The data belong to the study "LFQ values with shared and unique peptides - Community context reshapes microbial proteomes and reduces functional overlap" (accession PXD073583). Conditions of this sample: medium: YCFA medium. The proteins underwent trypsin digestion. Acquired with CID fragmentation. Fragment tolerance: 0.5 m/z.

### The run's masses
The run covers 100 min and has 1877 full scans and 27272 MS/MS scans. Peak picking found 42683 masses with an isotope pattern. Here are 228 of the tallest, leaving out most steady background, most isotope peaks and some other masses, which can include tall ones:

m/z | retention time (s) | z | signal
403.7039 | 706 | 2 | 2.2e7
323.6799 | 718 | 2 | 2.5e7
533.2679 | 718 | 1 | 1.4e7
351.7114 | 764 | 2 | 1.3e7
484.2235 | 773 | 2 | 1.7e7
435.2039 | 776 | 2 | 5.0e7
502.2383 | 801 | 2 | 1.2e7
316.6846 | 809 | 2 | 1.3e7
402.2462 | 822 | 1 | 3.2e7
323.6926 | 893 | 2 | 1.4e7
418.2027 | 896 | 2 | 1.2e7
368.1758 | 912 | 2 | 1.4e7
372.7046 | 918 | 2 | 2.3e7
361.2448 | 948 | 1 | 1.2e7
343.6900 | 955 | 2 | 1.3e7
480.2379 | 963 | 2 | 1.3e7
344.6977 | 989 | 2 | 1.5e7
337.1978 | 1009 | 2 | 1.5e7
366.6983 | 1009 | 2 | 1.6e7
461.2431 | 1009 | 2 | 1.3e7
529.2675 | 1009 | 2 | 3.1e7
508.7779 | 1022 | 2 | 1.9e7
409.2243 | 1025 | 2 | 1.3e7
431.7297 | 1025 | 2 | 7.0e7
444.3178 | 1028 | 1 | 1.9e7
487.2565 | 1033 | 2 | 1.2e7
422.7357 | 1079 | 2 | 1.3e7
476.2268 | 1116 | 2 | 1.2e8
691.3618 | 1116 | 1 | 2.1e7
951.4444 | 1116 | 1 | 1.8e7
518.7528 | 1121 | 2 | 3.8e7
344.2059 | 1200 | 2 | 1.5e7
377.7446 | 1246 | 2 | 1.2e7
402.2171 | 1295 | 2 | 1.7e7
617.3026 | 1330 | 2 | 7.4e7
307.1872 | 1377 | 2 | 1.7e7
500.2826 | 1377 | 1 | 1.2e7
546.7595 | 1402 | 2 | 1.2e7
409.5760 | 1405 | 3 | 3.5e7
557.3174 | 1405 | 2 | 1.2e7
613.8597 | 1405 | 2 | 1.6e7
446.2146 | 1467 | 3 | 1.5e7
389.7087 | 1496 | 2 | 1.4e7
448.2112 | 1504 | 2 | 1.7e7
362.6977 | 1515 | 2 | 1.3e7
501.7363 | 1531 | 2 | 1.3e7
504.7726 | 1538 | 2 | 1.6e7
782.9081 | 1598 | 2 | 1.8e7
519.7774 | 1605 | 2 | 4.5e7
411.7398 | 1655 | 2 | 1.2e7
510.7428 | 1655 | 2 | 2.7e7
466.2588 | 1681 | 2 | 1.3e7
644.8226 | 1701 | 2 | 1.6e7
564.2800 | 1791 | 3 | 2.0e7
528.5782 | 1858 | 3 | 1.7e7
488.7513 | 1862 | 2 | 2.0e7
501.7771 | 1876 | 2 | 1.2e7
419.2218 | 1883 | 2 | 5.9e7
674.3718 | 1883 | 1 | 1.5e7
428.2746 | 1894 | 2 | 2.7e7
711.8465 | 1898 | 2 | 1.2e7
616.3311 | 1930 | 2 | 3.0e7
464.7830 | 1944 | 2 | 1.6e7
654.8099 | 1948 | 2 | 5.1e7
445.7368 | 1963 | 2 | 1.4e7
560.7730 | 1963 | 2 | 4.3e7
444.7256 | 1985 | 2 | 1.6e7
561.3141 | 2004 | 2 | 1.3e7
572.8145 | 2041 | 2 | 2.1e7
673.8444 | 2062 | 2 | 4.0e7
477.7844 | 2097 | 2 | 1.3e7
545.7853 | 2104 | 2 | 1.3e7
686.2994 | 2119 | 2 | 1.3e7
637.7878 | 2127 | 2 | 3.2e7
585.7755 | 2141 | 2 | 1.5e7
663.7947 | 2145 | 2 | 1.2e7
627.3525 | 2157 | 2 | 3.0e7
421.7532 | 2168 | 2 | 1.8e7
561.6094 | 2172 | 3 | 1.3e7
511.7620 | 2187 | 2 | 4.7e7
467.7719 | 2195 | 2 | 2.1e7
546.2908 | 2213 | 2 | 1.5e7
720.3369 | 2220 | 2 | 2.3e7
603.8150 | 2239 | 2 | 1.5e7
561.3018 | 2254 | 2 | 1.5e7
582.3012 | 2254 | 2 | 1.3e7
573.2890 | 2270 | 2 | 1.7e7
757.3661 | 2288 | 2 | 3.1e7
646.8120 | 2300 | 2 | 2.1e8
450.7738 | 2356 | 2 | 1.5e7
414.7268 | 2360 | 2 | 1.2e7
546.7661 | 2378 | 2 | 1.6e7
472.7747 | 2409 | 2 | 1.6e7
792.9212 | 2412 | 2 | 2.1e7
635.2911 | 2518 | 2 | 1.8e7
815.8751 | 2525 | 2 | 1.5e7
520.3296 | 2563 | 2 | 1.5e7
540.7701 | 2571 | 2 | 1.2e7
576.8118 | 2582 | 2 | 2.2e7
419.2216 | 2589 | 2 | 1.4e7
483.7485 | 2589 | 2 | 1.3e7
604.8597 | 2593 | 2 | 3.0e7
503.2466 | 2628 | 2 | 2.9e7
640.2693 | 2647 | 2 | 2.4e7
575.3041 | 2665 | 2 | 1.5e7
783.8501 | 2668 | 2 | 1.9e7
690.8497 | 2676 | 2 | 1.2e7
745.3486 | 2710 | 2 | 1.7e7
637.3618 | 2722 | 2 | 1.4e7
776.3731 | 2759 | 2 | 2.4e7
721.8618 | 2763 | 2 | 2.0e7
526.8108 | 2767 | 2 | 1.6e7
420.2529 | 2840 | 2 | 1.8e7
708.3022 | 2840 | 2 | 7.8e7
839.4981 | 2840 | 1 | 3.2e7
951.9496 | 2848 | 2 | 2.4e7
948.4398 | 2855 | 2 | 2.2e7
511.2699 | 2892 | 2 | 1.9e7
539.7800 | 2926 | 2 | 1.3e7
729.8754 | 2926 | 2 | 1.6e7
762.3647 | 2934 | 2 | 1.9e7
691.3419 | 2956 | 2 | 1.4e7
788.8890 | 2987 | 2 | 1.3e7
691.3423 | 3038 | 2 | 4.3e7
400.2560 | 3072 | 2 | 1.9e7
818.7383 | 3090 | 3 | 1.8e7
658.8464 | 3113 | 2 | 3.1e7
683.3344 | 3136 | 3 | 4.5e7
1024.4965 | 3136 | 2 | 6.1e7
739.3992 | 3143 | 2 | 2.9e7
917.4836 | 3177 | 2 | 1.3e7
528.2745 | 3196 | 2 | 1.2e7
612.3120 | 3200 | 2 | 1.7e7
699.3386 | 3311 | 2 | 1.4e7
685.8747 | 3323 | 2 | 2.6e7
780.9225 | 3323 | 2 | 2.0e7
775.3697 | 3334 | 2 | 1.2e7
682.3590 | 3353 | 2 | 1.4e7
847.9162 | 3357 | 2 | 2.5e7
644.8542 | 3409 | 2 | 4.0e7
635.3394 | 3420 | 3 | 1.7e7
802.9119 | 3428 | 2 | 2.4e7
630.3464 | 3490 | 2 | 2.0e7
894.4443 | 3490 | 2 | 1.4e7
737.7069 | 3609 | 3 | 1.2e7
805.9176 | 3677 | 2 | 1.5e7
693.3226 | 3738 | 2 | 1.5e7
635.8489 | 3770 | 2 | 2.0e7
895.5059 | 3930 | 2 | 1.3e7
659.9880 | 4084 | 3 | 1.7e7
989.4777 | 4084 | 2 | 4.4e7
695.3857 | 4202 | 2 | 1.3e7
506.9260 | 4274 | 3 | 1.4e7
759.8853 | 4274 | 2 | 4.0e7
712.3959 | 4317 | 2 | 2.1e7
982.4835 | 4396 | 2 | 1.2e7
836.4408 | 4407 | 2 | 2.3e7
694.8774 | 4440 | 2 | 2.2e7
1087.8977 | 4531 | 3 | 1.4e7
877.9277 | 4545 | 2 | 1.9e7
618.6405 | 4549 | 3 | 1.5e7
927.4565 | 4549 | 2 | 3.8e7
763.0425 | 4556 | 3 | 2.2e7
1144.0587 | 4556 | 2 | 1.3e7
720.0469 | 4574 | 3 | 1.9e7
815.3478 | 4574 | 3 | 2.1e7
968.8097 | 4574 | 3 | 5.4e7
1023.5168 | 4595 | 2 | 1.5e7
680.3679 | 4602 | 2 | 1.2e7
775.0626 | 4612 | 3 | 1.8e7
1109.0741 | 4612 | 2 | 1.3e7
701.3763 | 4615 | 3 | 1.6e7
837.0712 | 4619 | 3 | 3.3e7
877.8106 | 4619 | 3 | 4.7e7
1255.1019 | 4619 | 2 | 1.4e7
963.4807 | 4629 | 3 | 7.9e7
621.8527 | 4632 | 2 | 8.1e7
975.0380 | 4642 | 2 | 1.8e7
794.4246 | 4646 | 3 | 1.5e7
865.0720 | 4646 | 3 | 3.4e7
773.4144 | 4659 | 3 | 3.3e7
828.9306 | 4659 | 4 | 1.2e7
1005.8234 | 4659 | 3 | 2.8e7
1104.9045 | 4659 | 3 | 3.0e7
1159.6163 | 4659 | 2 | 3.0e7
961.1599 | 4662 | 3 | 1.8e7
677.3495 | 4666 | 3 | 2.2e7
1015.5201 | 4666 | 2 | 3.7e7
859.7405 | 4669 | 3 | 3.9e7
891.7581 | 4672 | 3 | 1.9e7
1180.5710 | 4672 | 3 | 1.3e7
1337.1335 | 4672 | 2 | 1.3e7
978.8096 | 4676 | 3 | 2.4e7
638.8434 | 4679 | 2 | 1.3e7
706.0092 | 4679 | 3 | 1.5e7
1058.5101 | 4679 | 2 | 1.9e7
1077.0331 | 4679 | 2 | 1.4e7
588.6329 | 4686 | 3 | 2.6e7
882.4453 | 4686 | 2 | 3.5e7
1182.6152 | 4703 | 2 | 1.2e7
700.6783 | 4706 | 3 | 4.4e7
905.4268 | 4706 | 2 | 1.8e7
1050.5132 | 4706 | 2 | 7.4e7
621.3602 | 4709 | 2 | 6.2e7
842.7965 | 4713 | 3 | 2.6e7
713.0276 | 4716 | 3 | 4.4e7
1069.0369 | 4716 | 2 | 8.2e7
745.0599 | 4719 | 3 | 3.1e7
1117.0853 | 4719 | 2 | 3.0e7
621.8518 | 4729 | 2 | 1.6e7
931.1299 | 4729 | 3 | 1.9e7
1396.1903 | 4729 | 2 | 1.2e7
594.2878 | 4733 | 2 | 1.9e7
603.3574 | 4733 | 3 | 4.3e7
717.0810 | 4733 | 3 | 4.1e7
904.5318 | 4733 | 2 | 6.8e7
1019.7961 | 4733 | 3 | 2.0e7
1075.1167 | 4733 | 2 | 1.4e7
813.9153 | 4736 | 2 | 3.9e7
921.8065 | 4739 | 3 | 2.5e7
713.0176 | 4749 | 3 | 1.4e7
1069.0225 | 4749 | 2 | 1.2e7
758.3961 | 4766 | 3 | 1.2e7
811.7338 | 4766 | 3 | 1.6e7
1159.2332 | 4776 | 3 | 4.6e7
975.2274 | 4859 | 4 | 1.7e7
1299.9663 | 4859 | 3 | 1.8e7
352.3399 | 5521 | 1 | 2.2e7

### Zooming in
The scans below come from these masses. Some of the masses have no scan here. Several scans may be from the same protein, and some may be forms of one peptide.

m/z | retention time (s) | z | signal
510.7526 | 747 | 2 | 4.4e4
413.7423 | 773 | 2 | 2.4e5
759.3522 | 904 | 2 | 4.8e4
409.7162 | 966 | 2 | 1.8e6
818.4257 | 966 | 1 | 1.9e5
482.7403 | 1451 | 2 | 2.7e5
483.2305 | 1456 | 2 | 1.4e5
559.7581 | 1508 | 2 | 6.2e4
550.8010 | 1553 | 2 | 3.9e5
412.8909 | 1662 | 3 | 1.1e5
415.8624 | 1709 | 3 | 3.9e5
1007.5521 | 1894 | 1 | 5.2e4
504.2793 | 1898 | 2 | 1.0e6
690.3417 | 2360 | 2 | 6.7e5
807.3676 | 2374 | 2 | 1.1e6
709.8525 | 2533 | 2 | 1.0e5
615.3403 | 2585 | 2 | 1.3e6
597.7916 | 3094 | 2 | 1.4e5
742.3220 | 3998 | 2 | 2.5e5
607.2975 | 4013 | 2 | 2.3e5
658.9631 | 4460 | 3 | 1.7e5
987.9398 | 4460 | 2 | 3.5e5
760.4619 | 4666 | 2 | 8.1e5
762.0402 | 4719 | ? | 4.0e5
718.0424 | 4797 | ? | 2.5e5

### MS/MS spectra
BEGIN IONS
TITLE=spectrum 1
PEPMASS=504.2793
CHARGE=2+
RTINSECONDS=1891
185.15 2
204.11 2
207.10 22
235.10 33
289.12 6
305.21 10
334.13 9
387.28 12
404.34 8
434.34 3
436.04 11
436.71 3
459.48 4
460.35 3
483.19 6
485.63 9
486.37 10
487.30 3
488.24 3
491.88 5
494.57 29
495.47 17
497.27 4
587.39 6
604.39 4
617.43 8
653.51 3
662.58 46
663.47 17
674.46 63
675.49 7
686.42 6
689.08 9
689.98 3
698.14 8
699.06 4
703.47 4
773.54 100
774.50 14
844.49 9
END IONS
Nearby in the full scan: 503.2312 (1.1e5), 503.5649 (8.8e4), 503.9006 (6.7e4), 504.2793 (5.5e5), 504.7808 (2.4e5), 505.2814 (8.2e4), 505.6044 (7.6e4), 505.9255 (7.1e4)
ID: YAVGNVVTGK
Est. probability: 0.99
Other contenders: none close
Source protein: Small subunit ribosomal protein S1 (SAMN02745229_03722, A0A1M6EGE7, Butyrivibrio fibrisolvens)
Fragment annotation:
* 773.54 = y8
* 674.46 = y7
* 235.10 = b2
* 207.10 = a2
* 774.50 = y8 13C
* 387.28 = y4-NH3 or y8++
* 305.21 = y3
* 486.37 = y5-NH3
* 334.13 = b3
* 844.49 = y9
* 404.34 = y4
* 617.43 = y6
* 686.42 = b7-NH3
* 587.39 = b6-NH3
* 703.47 = b7
* 604.39 = b6
* 488.24 = b5-NH3
* 204.11 = y2

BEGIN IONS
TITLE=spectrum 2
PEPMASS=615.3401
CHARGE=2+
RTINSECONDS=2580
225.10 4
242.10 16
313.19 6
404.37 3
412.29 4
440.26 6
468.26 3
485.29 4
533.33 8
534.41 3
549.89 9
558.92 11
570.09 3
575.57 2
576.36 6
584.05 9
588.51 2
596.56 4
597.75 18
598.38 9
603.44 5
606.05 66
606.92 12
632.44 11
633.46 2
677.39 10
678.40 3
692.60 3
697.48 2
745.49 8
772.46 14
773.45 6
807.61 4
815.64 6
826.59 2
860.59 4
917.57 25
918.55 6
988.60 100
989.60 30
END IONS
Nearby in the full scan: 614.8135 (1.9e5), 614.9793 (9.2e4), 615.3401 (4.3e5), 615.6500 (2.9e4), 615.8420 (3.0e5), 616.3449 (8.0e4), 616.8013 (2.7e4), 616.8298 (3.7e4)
ID: IQAGDIVEGTVK
Est. probability: 0.99
Other contenders: none close
Source protein: Small subunit ribosomal protein S1 (SAMN02745229_03722, A0A1M6EGE7, Butyrivibrio fibrisolvens)
Fragment annotation:
* 988.60 = y10
* 606.05 = precursor-H2O++
* 989.60 = y10 13C
* 917.57 = y9
* 242.10 = b2
* 558.92 = y11++
* 632.44 = y6
* 598.38 = b6
* 549.89 = y11-H2O++
* 745.49 = y7
* 533.33 = y5
* 918.55 = y9 13C
* 313.19 = b3
* 860.59 = y8
* 225.10 = b2-NH3
* 485.29 = b5
* 404.37 = y4
* 468.26 = b5-NH3
* 534.41 = y5 13C
* 633.46 = y6 13C
* 826.59 = b8
* 697.48 = b7

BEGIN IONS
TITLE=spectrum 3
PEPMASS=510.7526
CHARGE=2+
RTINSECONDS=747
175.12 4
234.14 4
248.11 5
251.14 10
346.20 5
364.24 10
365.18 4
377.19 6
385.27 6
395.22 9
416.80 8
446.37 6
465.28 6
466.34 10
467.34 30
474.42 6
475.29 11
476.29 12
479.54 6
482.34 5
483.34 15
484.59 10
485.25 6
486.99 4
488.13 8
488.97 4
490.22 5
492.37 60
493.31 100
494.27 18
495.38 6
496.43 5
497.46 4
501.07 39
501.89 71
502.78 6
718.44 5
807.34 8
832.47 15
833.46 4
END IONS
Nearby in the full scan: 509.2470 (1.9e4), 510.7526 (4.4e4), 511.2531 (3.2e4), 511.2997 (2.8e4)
ID: STNNNIETK
Est. probability: 0.90
Other contenders: none close
Source protein: TRAP transporter, 4TM/12TM fusion protein (SAMN02745229_03592, A0A1M6DSZ4, Butyrivibrio fibrisolvens)
Fragment annotation:
* 501.89 = precursor-H2O++
* 467.34 = y8++
* 832.47 = y7
* 416.80 = y7++
* 377.19 = y3
* 490.22 = y4
* 718.44 = y6
* 248.11 = y2
* 833.46 = y7 13C

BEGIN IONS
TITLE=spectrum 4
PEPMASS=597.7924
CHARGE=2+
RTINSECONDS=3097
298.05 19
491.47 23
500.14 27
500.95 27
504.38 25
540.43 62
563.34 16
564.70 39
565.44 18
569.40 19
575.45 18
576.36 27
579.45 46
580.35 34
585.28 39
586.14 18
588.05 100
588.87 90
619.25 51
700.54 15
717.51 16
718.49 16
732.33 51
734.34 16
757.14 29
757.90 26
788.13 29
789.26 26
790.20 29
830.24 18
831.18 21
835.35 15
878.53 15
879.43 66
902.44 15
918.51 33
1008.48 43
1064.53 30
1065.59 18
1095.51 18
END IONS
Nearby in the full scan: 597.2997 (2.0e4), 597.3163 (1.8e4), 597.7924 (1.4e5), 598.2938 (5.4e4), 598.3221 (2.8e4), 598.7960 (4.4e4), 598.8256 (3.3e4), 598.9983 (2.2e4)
ID: VSEFLDNGWK
Est. probability: 0.99
Other contenders: none close
Source protein: Zinc-ribbon domain-containing protein (SAMN02745229_00565, A0A1M5TEX6, Butyrivibrio fibrisolvens)
Fragment annotation:
* 879.43 = y7
* 732.33 = y6
* 619.25 = y5
* 1008.48 = y8
* 576.36 = b5
* 504.38 = y4
* 298.05 = b3-H2O
* 1095.51 = y9

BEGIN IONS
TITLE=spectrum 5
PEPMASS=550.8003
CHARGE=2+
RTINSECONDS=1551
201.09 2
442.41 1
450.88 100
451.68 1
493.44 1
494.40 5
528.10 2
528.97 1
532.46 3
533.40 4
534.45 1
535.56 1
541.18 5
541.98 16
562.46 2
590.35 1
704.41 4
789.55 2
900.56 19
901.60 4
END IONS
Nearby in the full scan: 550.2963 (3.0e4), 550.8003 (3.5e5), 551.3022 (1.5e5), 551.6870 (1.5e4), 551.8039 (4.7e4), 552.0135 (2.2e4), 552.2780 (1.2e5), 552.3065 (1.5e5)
ID: ISPVNSQIDK
Est. probability: 0.90
Other contenders: none close
Source protein: Zinc-ribbon domain-containing protein (SAMN02745229_00565, A0A1M5TEX6, Butyrivibrio fibrisolvens)
Fragment annotation:
* 450.88 = y8++
* 900.56 = y8
* 541.98 = precursor-H2O++
* 901.60 = y8 13C
* 704.41 = y6
* 201.09 = b2

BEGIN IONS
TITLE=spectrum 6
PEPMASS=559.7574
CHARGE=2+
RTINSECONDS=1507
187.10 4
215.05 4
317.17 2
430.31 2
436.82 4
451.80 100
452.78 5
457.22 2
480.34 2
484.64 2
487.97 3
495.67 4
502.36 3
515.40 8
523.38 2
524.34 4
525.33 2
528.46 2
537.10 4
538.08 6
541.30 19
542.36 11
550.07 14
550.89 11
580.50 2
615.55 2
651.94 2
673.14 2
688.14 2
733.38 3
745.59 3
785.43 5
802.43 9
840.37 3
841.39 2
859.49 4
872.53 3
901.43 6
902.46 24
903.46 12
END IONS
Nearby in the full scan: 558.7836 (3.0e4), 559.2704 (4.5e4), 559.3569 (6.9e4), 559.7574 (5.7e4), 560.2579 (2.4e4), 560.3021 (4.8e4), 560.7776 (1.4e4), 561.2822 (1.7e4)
ID: no peptide assigned

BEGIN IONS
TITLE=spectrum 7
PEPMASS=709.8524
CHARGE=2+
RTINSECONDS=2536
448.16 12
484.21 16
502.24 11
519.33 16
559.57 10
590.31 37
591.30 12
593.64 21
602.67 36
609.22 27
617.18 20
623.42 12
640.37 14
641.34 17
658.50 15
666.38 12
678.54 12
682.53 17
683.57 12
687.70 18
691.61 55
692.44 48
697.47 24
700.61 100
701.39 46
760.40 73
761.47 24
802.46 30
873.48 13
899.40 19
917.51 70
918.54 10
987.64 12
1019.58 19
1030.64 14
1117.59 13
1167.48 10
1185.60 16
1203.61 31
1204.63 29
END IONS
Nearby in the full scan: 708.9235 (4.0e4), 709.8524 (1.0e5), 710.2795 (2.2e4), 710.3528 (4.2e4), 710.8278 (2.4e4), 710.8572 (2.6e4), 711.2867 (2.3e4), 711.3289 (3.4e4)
ID: DVSSLDTPQEISK
Est. probability: 0.99
Other contenders: none close
Source protein: Carbohydrate diacid regulator (SAMN02745229_02065, A0A1M5Z8H9, Butyrivibrio fibrisolvens)
Fragment annotation:
* 700.61 = precursor-H2O++
* 917.51 = y8
* 602.67 = y11++
* 802.46 = y7
* 1204.63 = y11
* 617.18 = b6
* 484.21 = b5-H2O
* 1185.60 = b11
* 1030.64 = y9
* 1117.59 = y10
* 502.24 = b5
* 918.54 = y8 13C
* 1167.48 = b11-H2O
* 559.57 = y10++

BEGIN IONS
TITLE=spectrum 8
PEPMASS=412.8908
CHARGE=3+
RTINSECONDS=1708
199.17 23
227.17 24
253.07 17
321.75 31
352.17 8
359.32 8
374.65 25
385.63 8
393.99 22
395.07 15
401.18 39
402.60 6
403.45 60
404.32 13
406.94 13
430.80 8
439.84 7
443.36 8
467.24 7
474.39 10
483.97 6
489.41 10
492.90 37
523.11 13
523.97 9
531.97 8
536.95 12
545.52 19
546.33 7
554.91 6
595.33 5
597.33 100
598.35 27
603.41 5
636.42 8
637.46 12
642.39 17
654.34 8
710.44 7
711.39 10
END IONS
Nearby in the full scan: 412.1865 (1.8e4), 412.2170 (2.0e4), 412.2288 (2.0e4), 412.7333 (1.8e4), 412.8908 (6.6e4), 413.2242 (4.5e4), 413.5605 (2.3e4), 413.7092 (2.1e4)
ID: DHVDKPADVLK
Est. probability: 0.99
Other contenders: none close
Source protein: Small subunit ribosomal protein S1 (SAMN02745229_03722, A0A1M6EGE7, Butyrivibrio fibrisolvens)
Fragment annotation:
* 492.90 = y9++
* 321.75 = y6++
* 374.65 = y10+++
* 545.52 = y5
* 253.07 = b2
* 642.39 = y6
* 406.94 = precursor-H2O+++
* 536.95 = b10-H2O++
* 474.39 = y4
* 489.41 = b9++
* 385.63 = y7++
* 443.36 = y8++
* 430.80 = b8-H2O++
* 352.17 = b3
* 359.32 = y3
* 439.84 = b8++
* 546.33 = y5 13C
* 467.24 = b4
* 483.97 = y9-H2O++
* 595.33 = b5

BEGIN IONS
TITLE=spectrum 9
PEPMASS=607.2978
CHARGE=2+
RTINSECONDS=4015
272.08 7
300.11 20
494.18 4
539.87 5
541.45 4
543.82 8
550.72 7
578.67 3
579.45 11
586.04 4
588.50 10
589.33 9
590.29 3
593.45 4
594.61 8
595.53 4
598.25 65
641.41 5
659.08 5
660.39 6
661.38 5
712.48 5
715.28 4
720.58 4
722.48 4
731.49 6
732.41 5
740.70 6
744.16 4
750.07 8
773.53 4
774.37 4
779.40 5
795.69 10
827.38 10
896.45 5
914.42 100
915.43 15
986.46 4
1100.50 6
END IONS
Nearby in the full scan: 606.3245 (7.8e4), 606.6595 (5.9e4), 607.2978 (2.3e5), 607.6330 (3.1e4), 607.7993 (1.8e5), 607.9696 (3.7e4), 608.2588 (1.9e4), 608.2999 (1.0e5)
ID: IWSDAFFAEK
Est. probability: 0.99
Other contenders: none close
Source protein: Right handed beta helix region (SAMN02745229_03476, A0A1M6D995, Butyrivibrio fibrisolvens)
Fragment annotation:
* 914.42 = y8
* 598.25 = precursor-H2O++
* 300.11 = b2
* 915.43 = y8 13C
* 827.38 = y7
* 550.72 = y9++
* 272.08 = a2
* 1100.50 = y9
* 896.45 = y8-H2O
* 712.48 = y6
* 641.41 = y5
* 494.18 = y4

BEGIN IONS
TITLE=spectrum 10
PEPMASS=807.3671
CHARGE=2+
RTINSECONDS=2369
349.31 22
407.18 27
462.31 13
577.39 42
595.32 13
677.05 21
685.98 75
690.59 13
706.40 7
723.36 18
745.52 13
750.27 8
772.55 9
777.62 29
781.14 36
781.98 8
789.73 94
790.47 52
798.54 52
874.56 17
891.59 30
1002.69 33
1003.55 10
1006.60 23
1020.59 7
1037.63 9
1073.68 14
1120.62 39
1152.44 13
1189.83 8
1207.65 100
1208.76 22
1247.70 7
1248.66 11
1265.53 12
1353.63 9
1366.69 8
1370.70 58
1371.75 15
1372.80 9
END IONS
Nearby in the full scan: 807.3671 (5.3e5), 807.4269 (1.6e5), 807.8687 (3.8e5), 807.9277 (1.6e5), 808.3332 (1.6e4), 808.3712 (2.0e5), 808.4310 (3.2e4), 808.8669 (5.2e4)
ID: NEYSNDNSLDLTTK
Est. probability: 0.99
Other contenders: none close
Source protein: Small subunit ribosomal protein S1 (SAMN02745229_03722, A0A1M6EGE7, Butyrivibrio fibrisolvens)
Fragment annotation:
* 1207.65 = y11
* 685.98 = y12++
* 1370.70 = y12
* 798.54 = precursor-H2O++
* 577.39 = y5
* 1120.62 = y10
* 891.59 = y8
* 777.62 = y7
* 407.18 = b3
* 1006.60 = y9
* 349.31 = y3
* 1208.76 = y11 13C
* 677.05 = y12-H2O++
* 723.36 = b6
* 874.56 = y8-NH3
* 1371.75 = y12 13C
* 462.31 = y4
* 1152.44 = b10
* 595.32 = y11-H2O++
* 690.59 = y6
* 1265.53 = b11
* 1248.66 = b11-NH3
* 1353.63 = y12-NH3
* 1037.63 = b9
* 750.27 = y13++
* 1189.83 = y11-H2O
* 1366.69 = b12
* 1020.59 = b9-NH3
* 1247.70 = b11-H2O
* 706.40 = b6-NH3

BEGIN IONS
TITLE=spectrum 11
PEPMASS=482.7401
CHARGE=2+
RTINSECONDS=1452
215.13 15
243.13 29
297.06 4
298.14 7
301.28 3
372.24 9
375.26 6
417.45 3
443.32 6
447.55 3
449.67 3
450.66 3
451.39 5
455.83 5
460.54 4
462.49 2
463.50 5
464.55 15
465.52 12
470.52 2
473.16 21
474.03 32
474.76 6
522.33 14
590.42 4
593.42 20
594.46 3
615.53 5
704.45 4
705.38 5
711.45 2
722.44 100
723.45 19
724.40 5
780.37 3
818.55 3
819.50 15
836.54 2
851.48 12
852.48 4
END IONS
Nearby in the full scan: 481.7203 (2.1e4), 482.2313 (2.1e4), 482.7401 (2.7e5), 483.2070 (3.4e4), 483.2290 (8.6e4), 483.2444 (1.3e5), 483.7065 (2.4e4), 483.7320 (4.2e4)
ID: IEEAFNNK
Est. probability: 0.99
Other contenders: none close
Source protein: Small subunit ribosomal protein S1 (SAMN02745229_03722, A0A1M6EGE7, Butyrivibrio fibrisolvens)
Fragment annotation:
* 722.44 = y6
* 474.03 = precursor-H2O++
* 243.13 = b2
* 593.42 = y5
* 723.45 = y6 13C
* 215.13 = a2
* 522.33 = y4
* 851.48 = y7
* 372.24 = b3
* 443.32 = b4
* 375.26 = y3
* 705.38 = y6-NH3
* 590.42 = b5
* 852.48 = y7 13C
* 594.46 = y5 13C
* 818.55 = b7

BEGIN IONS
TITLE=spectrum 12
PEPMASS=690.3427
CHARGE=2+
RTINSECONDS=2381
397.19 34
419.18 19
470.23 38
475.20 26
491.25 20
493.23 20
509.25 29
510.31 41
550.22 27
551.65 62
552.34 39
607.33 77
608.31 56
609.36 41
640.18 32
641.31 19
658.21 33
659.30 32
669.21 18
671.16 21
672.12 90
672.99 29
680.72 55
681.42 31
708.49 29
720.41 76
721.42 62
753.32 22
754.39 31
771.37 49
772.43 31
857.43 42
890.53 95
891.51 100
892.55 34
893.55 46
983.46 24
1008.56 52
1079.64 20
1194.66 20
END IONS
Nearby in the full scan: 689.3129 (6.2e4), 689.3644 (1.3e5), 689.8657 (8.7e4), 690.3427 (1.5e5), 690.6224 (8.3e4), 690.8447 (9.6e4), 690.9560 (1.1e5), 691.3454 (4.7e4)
ID: ANDADGQVVLSYK
Est. probability: 0.99
Other contenders: none close
Source protein: Small subunit ribosomal protein S1 (SAMN02745229_03722, A0A1M6EGE7, Butyrivibrio fibrisolvens)
Fragment annotation:
* 1008.56 = y9
* 771.37 = b8
* 893.55 = y8
* 510.31 = y4
* 397.19 = y3
* 681.42 = precursor-H2O++
* 772.43 = b8 13C
* 708.49 = y6
* 983.46 = b10
* 753.32 = b8-H2O
* 493.23 = y4-NH3
* 1079.64 = y10
* 1194.66 = y11
* 419.18 = y7++

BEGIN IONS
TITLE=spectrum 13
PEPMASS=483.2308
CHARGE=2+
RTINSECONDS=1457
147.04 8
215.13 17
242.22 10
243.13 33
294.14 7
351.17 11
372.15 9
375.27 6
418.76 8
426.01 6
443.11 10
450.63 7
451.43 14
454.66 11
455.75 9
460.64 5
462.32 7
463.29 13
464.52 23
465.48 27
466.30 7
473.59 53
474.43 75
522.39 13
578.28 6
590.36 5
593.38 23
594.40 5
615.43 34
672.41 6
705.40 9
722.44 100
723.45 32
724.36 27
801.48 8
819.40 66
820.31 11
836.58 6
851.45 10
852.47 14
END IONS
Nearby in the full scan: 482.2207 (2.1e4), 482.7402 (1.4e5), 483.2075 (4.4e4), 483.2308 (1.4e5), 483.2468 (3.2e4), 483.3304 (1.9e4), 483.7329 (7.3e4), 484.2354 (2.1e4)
ID: IEEAFNN(+0.98)K
Est. probability: 0.45
Other contenders: IEEAFNNK selected as M+1, 0.40; IEEAFN(+0.98)NK, 0.05
Source protein: Small subunit ribosomal protein S1 (SAMN02745229_03722, A0A1M6EGE7, Butyrivibrio fibrisolvens)
Fragment annotation (first sequence):
* 474.43 = precursor-H2O++
* 819.40 = b7
* 243.13 = b2
* 215.13 = a2
* 852.47 = y7
* 820.31 = b7 13C
* 443.11 = b4
* 372.15 = b3
* 705.40 = y6-H2O
* 147.04 = y1
* 801.48 = b7-H2O
* 590.36 = b5

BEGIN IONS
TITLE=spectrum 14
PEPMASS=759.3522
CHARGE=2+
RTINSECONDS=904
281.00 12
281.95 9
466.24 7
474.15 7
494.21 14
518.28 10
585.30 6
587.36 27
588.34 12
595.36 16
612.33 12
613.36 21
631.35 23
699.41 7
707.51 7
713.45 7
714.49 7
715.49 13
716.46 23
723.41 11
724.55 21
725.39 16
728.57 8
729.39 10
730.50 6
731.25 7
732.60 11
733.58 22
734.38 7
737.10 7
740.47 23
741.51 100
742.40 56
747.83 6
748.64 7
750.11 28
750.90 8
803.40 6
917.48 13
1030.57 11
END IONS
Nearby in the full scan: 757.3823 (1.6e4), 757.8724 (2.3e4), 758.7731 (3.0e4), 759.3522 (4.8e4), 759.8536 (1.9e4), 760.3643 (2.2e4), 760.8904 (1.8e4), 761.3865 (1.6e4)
ID: GNTSQLNSNQANNR
Est. probability: 0.90
Other contenders: none close
Source protein: Uncharacterized protein (SAMN02745229_00774, A0A1M5UWW7, Butyrivibrio fibrisolvens)
Fragment annotation:
* 716.46 = y6
* 917.48 = y8
* 715.49 = b7
* 1030.57 = y9
* 699.41 = y6-NH3
* 731.25 = y13++
* 474.15 = y4
* 585.30 = y5-NH3
* 803.40 = y7

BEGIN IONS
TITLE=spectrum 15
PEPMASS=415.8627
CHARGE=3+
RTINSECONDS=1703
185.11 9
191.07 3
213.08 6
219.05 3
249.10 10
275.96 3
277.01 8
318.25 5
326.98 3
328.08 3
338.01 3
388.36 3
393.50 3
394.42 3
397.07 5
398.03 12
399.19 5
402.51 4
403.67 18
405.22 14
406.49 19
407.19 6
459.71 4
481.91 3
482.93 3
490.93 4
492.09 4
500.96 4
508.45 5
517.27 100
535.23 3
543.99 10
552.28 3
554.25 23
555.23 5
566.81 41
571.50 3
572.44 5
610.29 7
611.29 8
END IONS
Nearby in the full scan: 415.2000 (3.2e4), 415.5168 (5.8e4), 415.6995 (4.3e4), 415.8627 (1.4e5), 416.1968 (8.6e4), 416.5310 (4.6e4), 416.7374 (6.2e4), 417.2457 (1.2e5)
ID: IVDFNEDEHK
Est. probability: 0.60
Other contenders: none close
Source protein: Small subunit ribosomal protein S1 (SAMN02745229_03722, A0A1M6EGE7, Butyrivibrio fibrisolvens), if the peptide is right
Fragment annotation:
* 517.27 = y8++
* 566.81 = y9++
* 185.11 = a2
* 213.08 = b2
* 459.71 = y7++

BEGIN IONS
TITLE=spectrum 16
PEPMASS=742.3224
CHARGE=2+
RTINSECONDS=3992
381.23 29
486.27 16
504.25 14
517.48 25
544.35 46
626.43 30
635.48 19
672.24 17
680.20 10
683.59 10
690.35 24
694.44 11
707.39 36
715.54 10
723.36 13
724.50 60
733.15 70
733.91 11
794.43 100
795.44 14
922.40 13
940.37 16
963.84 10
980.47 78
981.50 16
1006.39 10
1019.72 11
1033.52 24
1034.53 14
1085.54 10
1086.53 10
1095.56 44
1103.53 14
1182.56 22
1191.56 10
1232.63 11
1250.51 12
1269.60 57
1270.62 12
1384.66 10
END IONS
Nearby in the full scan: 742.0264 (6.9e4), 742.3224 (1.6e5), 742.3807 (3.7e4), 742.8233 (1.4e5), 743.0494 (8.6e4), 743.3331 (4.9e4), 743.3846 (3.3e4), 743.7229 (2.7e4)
ID: VDSSDWSYYFSK
Est. probability: 0.99
Other contenders: none close
Source protein: Zinc-ribbon domain-containing protein (SAMN02745229_00565, A0A1M5TEX6, Butyrivibrio fibrisolvens)
Fragment annotation:
* 794.43 = y6
* 980.47 = y7
* 733.15 = precursor-H2O++
* 1269.60 = y10
* 544.35 = y4
* 1095.56 = y8
* 707.39 = y5
* 626.43 = y10-H2O++
* 381.23 = y3
* 690.35 = b6
* 1182.56 = y9
* 635.48 = y10++
* 672.24 = b6-H2O
* 981.50 = y7 13C
* 940.37 = b8
* 486.27 = b5-H2O
* 795.44 = y6 13C
* 504.25 = b5
* 1103.53 = b9
* 922.40 = b8-H2O
* 1270.62 = y10 13C
* 1250.51 = b10
* 1232.63 = b10-H2O
* 1085.54 = b9-H2O
* 1384.66 = y11

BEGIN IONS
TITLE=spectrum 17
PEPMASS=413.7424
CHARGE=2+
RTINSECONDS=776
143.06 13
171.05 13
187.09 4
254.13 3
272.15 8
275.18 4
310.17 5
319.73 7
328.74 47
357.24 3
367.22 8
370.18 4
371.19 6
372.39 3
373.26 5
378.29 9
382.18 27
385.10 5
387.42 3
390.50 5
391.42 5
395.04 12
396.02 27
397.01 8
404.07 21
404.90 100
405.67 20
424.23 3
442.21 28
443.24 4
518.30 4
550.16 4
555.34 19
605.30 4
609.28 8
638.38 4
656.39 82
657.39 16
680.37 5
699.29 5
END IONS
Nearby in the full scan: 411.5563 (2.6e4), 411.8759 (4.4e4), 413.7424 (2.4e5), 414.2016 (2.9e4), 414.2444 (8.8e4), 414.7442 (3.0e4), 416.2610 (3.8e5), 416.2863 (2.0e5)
ID: AVTIASHK
Est. probability: 0.98
Other contenders: none close
Source protein: Right handed beta helix region (SAMN02745229_03476, A0A1M6D995, Butyrivibrio fibrisolvens)
Fragment annotation:
* 404.90 = precursor-H2O++
* 656.39 = y6
* 328.74 = y6++
* 442.21 = y4
* 555.34 = y5
* 657.39 = y6 13C
* 143.06 = a2
* 171.05 = b2
* 378.29 = y7++
* 367.22 = b4-H2O
* 272.15 = b3
* 371.19 = y3
* 680.37 = b7
* 385.10 = b4
* 638.38 = y6-H2O
* 443.24 = y4 13C
* 254.13 = b3-H2O
* 424.23 = y4-H2O
* 357.24 = a4

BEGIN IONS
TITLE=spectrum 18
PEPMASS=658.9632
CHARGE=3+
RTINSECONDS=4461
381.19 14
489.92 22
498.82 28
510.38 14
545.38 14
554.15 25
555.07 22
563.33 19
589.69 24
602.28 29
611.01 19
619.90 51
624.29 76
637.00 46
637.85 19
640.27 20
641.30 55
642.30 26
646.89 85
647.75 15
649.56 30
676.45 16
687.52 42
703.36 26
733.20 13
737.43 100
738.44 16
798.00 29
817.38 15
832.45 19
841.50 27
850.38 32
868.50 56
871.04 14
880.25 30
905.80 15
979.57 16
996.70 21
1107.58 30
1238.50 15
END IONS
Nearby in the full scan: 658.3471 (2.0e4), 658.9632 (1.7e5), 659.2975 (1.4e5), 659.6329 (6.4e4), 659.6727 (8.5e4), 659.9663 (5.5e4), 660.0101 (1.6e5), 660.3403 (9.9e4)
ID: SEQEQTFEQMLNESFK
Est. probability: 0.99
Other contenders: none close
Source protein: Small subunit ribosomal protein S1 (SAMN02745229_03722, A0A1M6EGE7, Butyrivibrio fibrisolvens)
Fragment annotation:
* 737.43 = y6
* 624.29 = y5
* 868.50 = y7
* 619.90 = b10++
* 637.00 = y10++
* 687.52 = y11++
* 850.38 = b7
* 880.25 = y14++
* 1107.58 = b9 or y9-H2O
* 602.28 = b5
* 798.00 = b13++
* 498.82 = y8++
* 841.50 = b14++
* 703.36 = b6
* 611.01 = b10-H2O++
* 563.33 = y9++
* 832.45 = b14-H2O++ or b7-H2O
* 676.45 = b11++
* 738.44 = y6 13C
* 979.57 = b8 or y8-NH3
* 1238.50 = b10
* 381.19 = y3
* 871.04 = y14-H2O++
* 510.38 = y4
* 545.38 = b9-H2O++

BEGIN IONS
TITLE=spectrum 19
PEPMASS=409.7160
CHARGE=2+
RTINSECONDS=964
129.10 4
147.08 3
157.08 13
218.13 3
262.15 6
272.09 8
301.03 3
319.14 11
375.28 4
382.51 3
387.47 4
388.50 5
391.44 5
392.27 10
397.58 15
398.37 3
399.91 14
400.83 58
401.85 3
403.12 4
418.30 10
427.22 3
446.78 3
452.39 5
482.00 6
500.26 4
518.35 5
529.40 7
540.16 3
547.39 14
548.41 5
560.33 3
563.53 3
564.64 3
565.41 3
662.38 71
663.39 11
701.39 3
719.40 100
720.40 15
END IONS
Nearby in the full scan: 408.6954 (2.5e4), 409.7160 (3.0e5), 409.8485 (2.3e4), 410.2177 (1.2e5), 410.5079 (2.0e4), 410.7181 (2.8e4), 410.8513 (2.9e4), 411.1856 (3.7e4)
ID: VGDEVTAK
Est. probability: 0.99
Other contenders: none close
Source protein: Small subunit ribosomal protein S1 (SAMN02745229_03722, A0A1M6EGE7, Butyrivibrio fibrisolvens)
Fragment annotation:
* 719.40 = y7
* 662.38 = y6
* 400.83 = precursor-H2O++
* 720.40 = y7 13C
* 547.39 = y5
* 157.08 = b2
* 663.39 = y6 13C
* 319.14 = y3
* 418.30 = y4
* 272.09 = b3
* 529.40 = y5-H2O
* 548.41 = y5 13C
* 500.26 = b5
* 218.13 = y2
* 701.39 = y7-H2O
* 147.08 = y1

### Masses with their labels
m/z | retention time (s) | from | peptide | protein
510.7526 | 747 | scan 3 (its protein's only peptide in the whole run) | STNNNIETK | TRAP transporter, 4TM/12TM fusion protein (A0A1M6DSZ4) (rests on one peptide)
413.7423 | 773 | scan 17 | AVTIASHK | Right handed beta helix region (A0A1M6D995)
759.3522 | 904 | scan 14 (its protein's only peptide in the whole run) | GNTSQLNSNQANNR | Uncharacterized protein (A0A1M5UWW7) (rests on one peptide)
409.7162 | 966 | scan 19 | VGDEVTAK | Small subunit ribosomal protein S1 (A0A1M6EGE7)
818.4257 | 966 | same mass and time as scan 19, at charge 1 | VGDEVTAK | Small subunit ribosomal protein S1 (A0A1M6EGE7)
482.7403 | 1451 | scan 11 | IEEAFNNK | Small subunit ribosomal protein S1 (A0A1M6EGE7)
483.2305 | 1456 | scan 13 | IEEAFNN(+0.98)K (modification uncertain) | Small subunit ribosomal protein S1 (A0A1M6EGE7)
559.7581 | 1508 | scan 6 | no label | -
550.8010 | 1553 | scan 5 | ISPVNSQIDK | Zinc-ribbon domain-containing protein (A0A1M5TEX6)
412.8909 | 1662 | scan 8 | DHVDKPADVLK | Small subunit ribosomal protein S1 (A0A1M6EGE7)
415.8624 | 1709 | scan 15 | IVDFNEDEHK (uncertain) | Small subunit ribosomal protein S1 (A0A1M6EGE7), if the peptide is right
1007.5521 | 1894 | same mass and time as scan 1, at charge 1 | YAVGNVVTGK | Small subunit ribosomal protein S1 (A0A1M6EGE7)
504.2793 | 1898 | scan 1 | YAVGNVVTGK | Small subunit ribosomal protein S1 (A0A1M6EGE7)
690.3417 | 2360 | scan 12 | ANDADGQVVLSYK | Small subunit ribosomal protein S1 (A0A1M6EGE7)
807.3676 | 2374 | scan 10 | NEYSNDNSLDLTTK | Small subunit ribosomal protein S1 (A0A1M6EGE7)
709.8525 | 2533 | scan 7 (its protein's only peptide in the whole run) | DVSSLDTPQEISK | Carbohydrate diacid regulator (A0A1M5Z8H9) (rests on one peptide)
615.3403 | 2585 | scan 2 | IQAGDIVEGTVK | Small subunit ribosomal protein S1 (A0A1M6EGE7)
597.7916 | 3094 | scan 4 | VSEFLDNGWK | Zinc-ribbon domain-containing protein (A0A1M5TEX6)
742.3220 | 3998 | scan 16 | VDSSDWSYYFSK | Zinc-ribbon domain-containing protein (A0A1M5TEX6)
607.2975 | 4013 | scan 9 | IWSDAFFAEK | Right handed beta helix region (A0A1M6D995)
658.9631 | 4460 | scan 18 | SEQEQTFEQMLNESFK | Small subunit ribosomal protein S1 (A0A1M6EGE7)
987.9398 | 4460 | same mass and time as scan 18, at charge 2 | SEQEQTFEQMLNESFK | Small subunit ribosomal protein S1 (A0A1M6EGE7)
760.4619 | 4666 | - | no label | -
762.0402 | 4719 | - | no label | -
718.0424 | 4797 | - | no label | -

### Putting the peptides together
- Scans 1, 2, 8, 10, 11, 12, 13, 18 and 19: 8 peptides of Small subunit ribosomal protein S1 (SAMN02745229_03722, A0A1M6EGE7, Butyrivibrio fibrisolvens). These scans cover residues 2-17, 52-65, 79-91, 102-109, 193-204, 276-285 and 314-332 of its 378 residues. Scan 15 may belong here too.
- Scans 4, 5 and 16: 3 peptides of Zinc-ribbon domain-containing protein (SAMN02745229_00565, A0A1M5TEX6, Butyrivibrio fibrisolvens). These scans cover residues 60-69, 137-146 and 443-454 of its 483 residues.
- Scans 9 and 17: 2 peptides of Right handed beta helix region (SAMN02745229_03476, A0A1M6D995, Butyrivibrio fibrisolvens). These scans cover residues 73-80 and 196-205 of its 582 residues.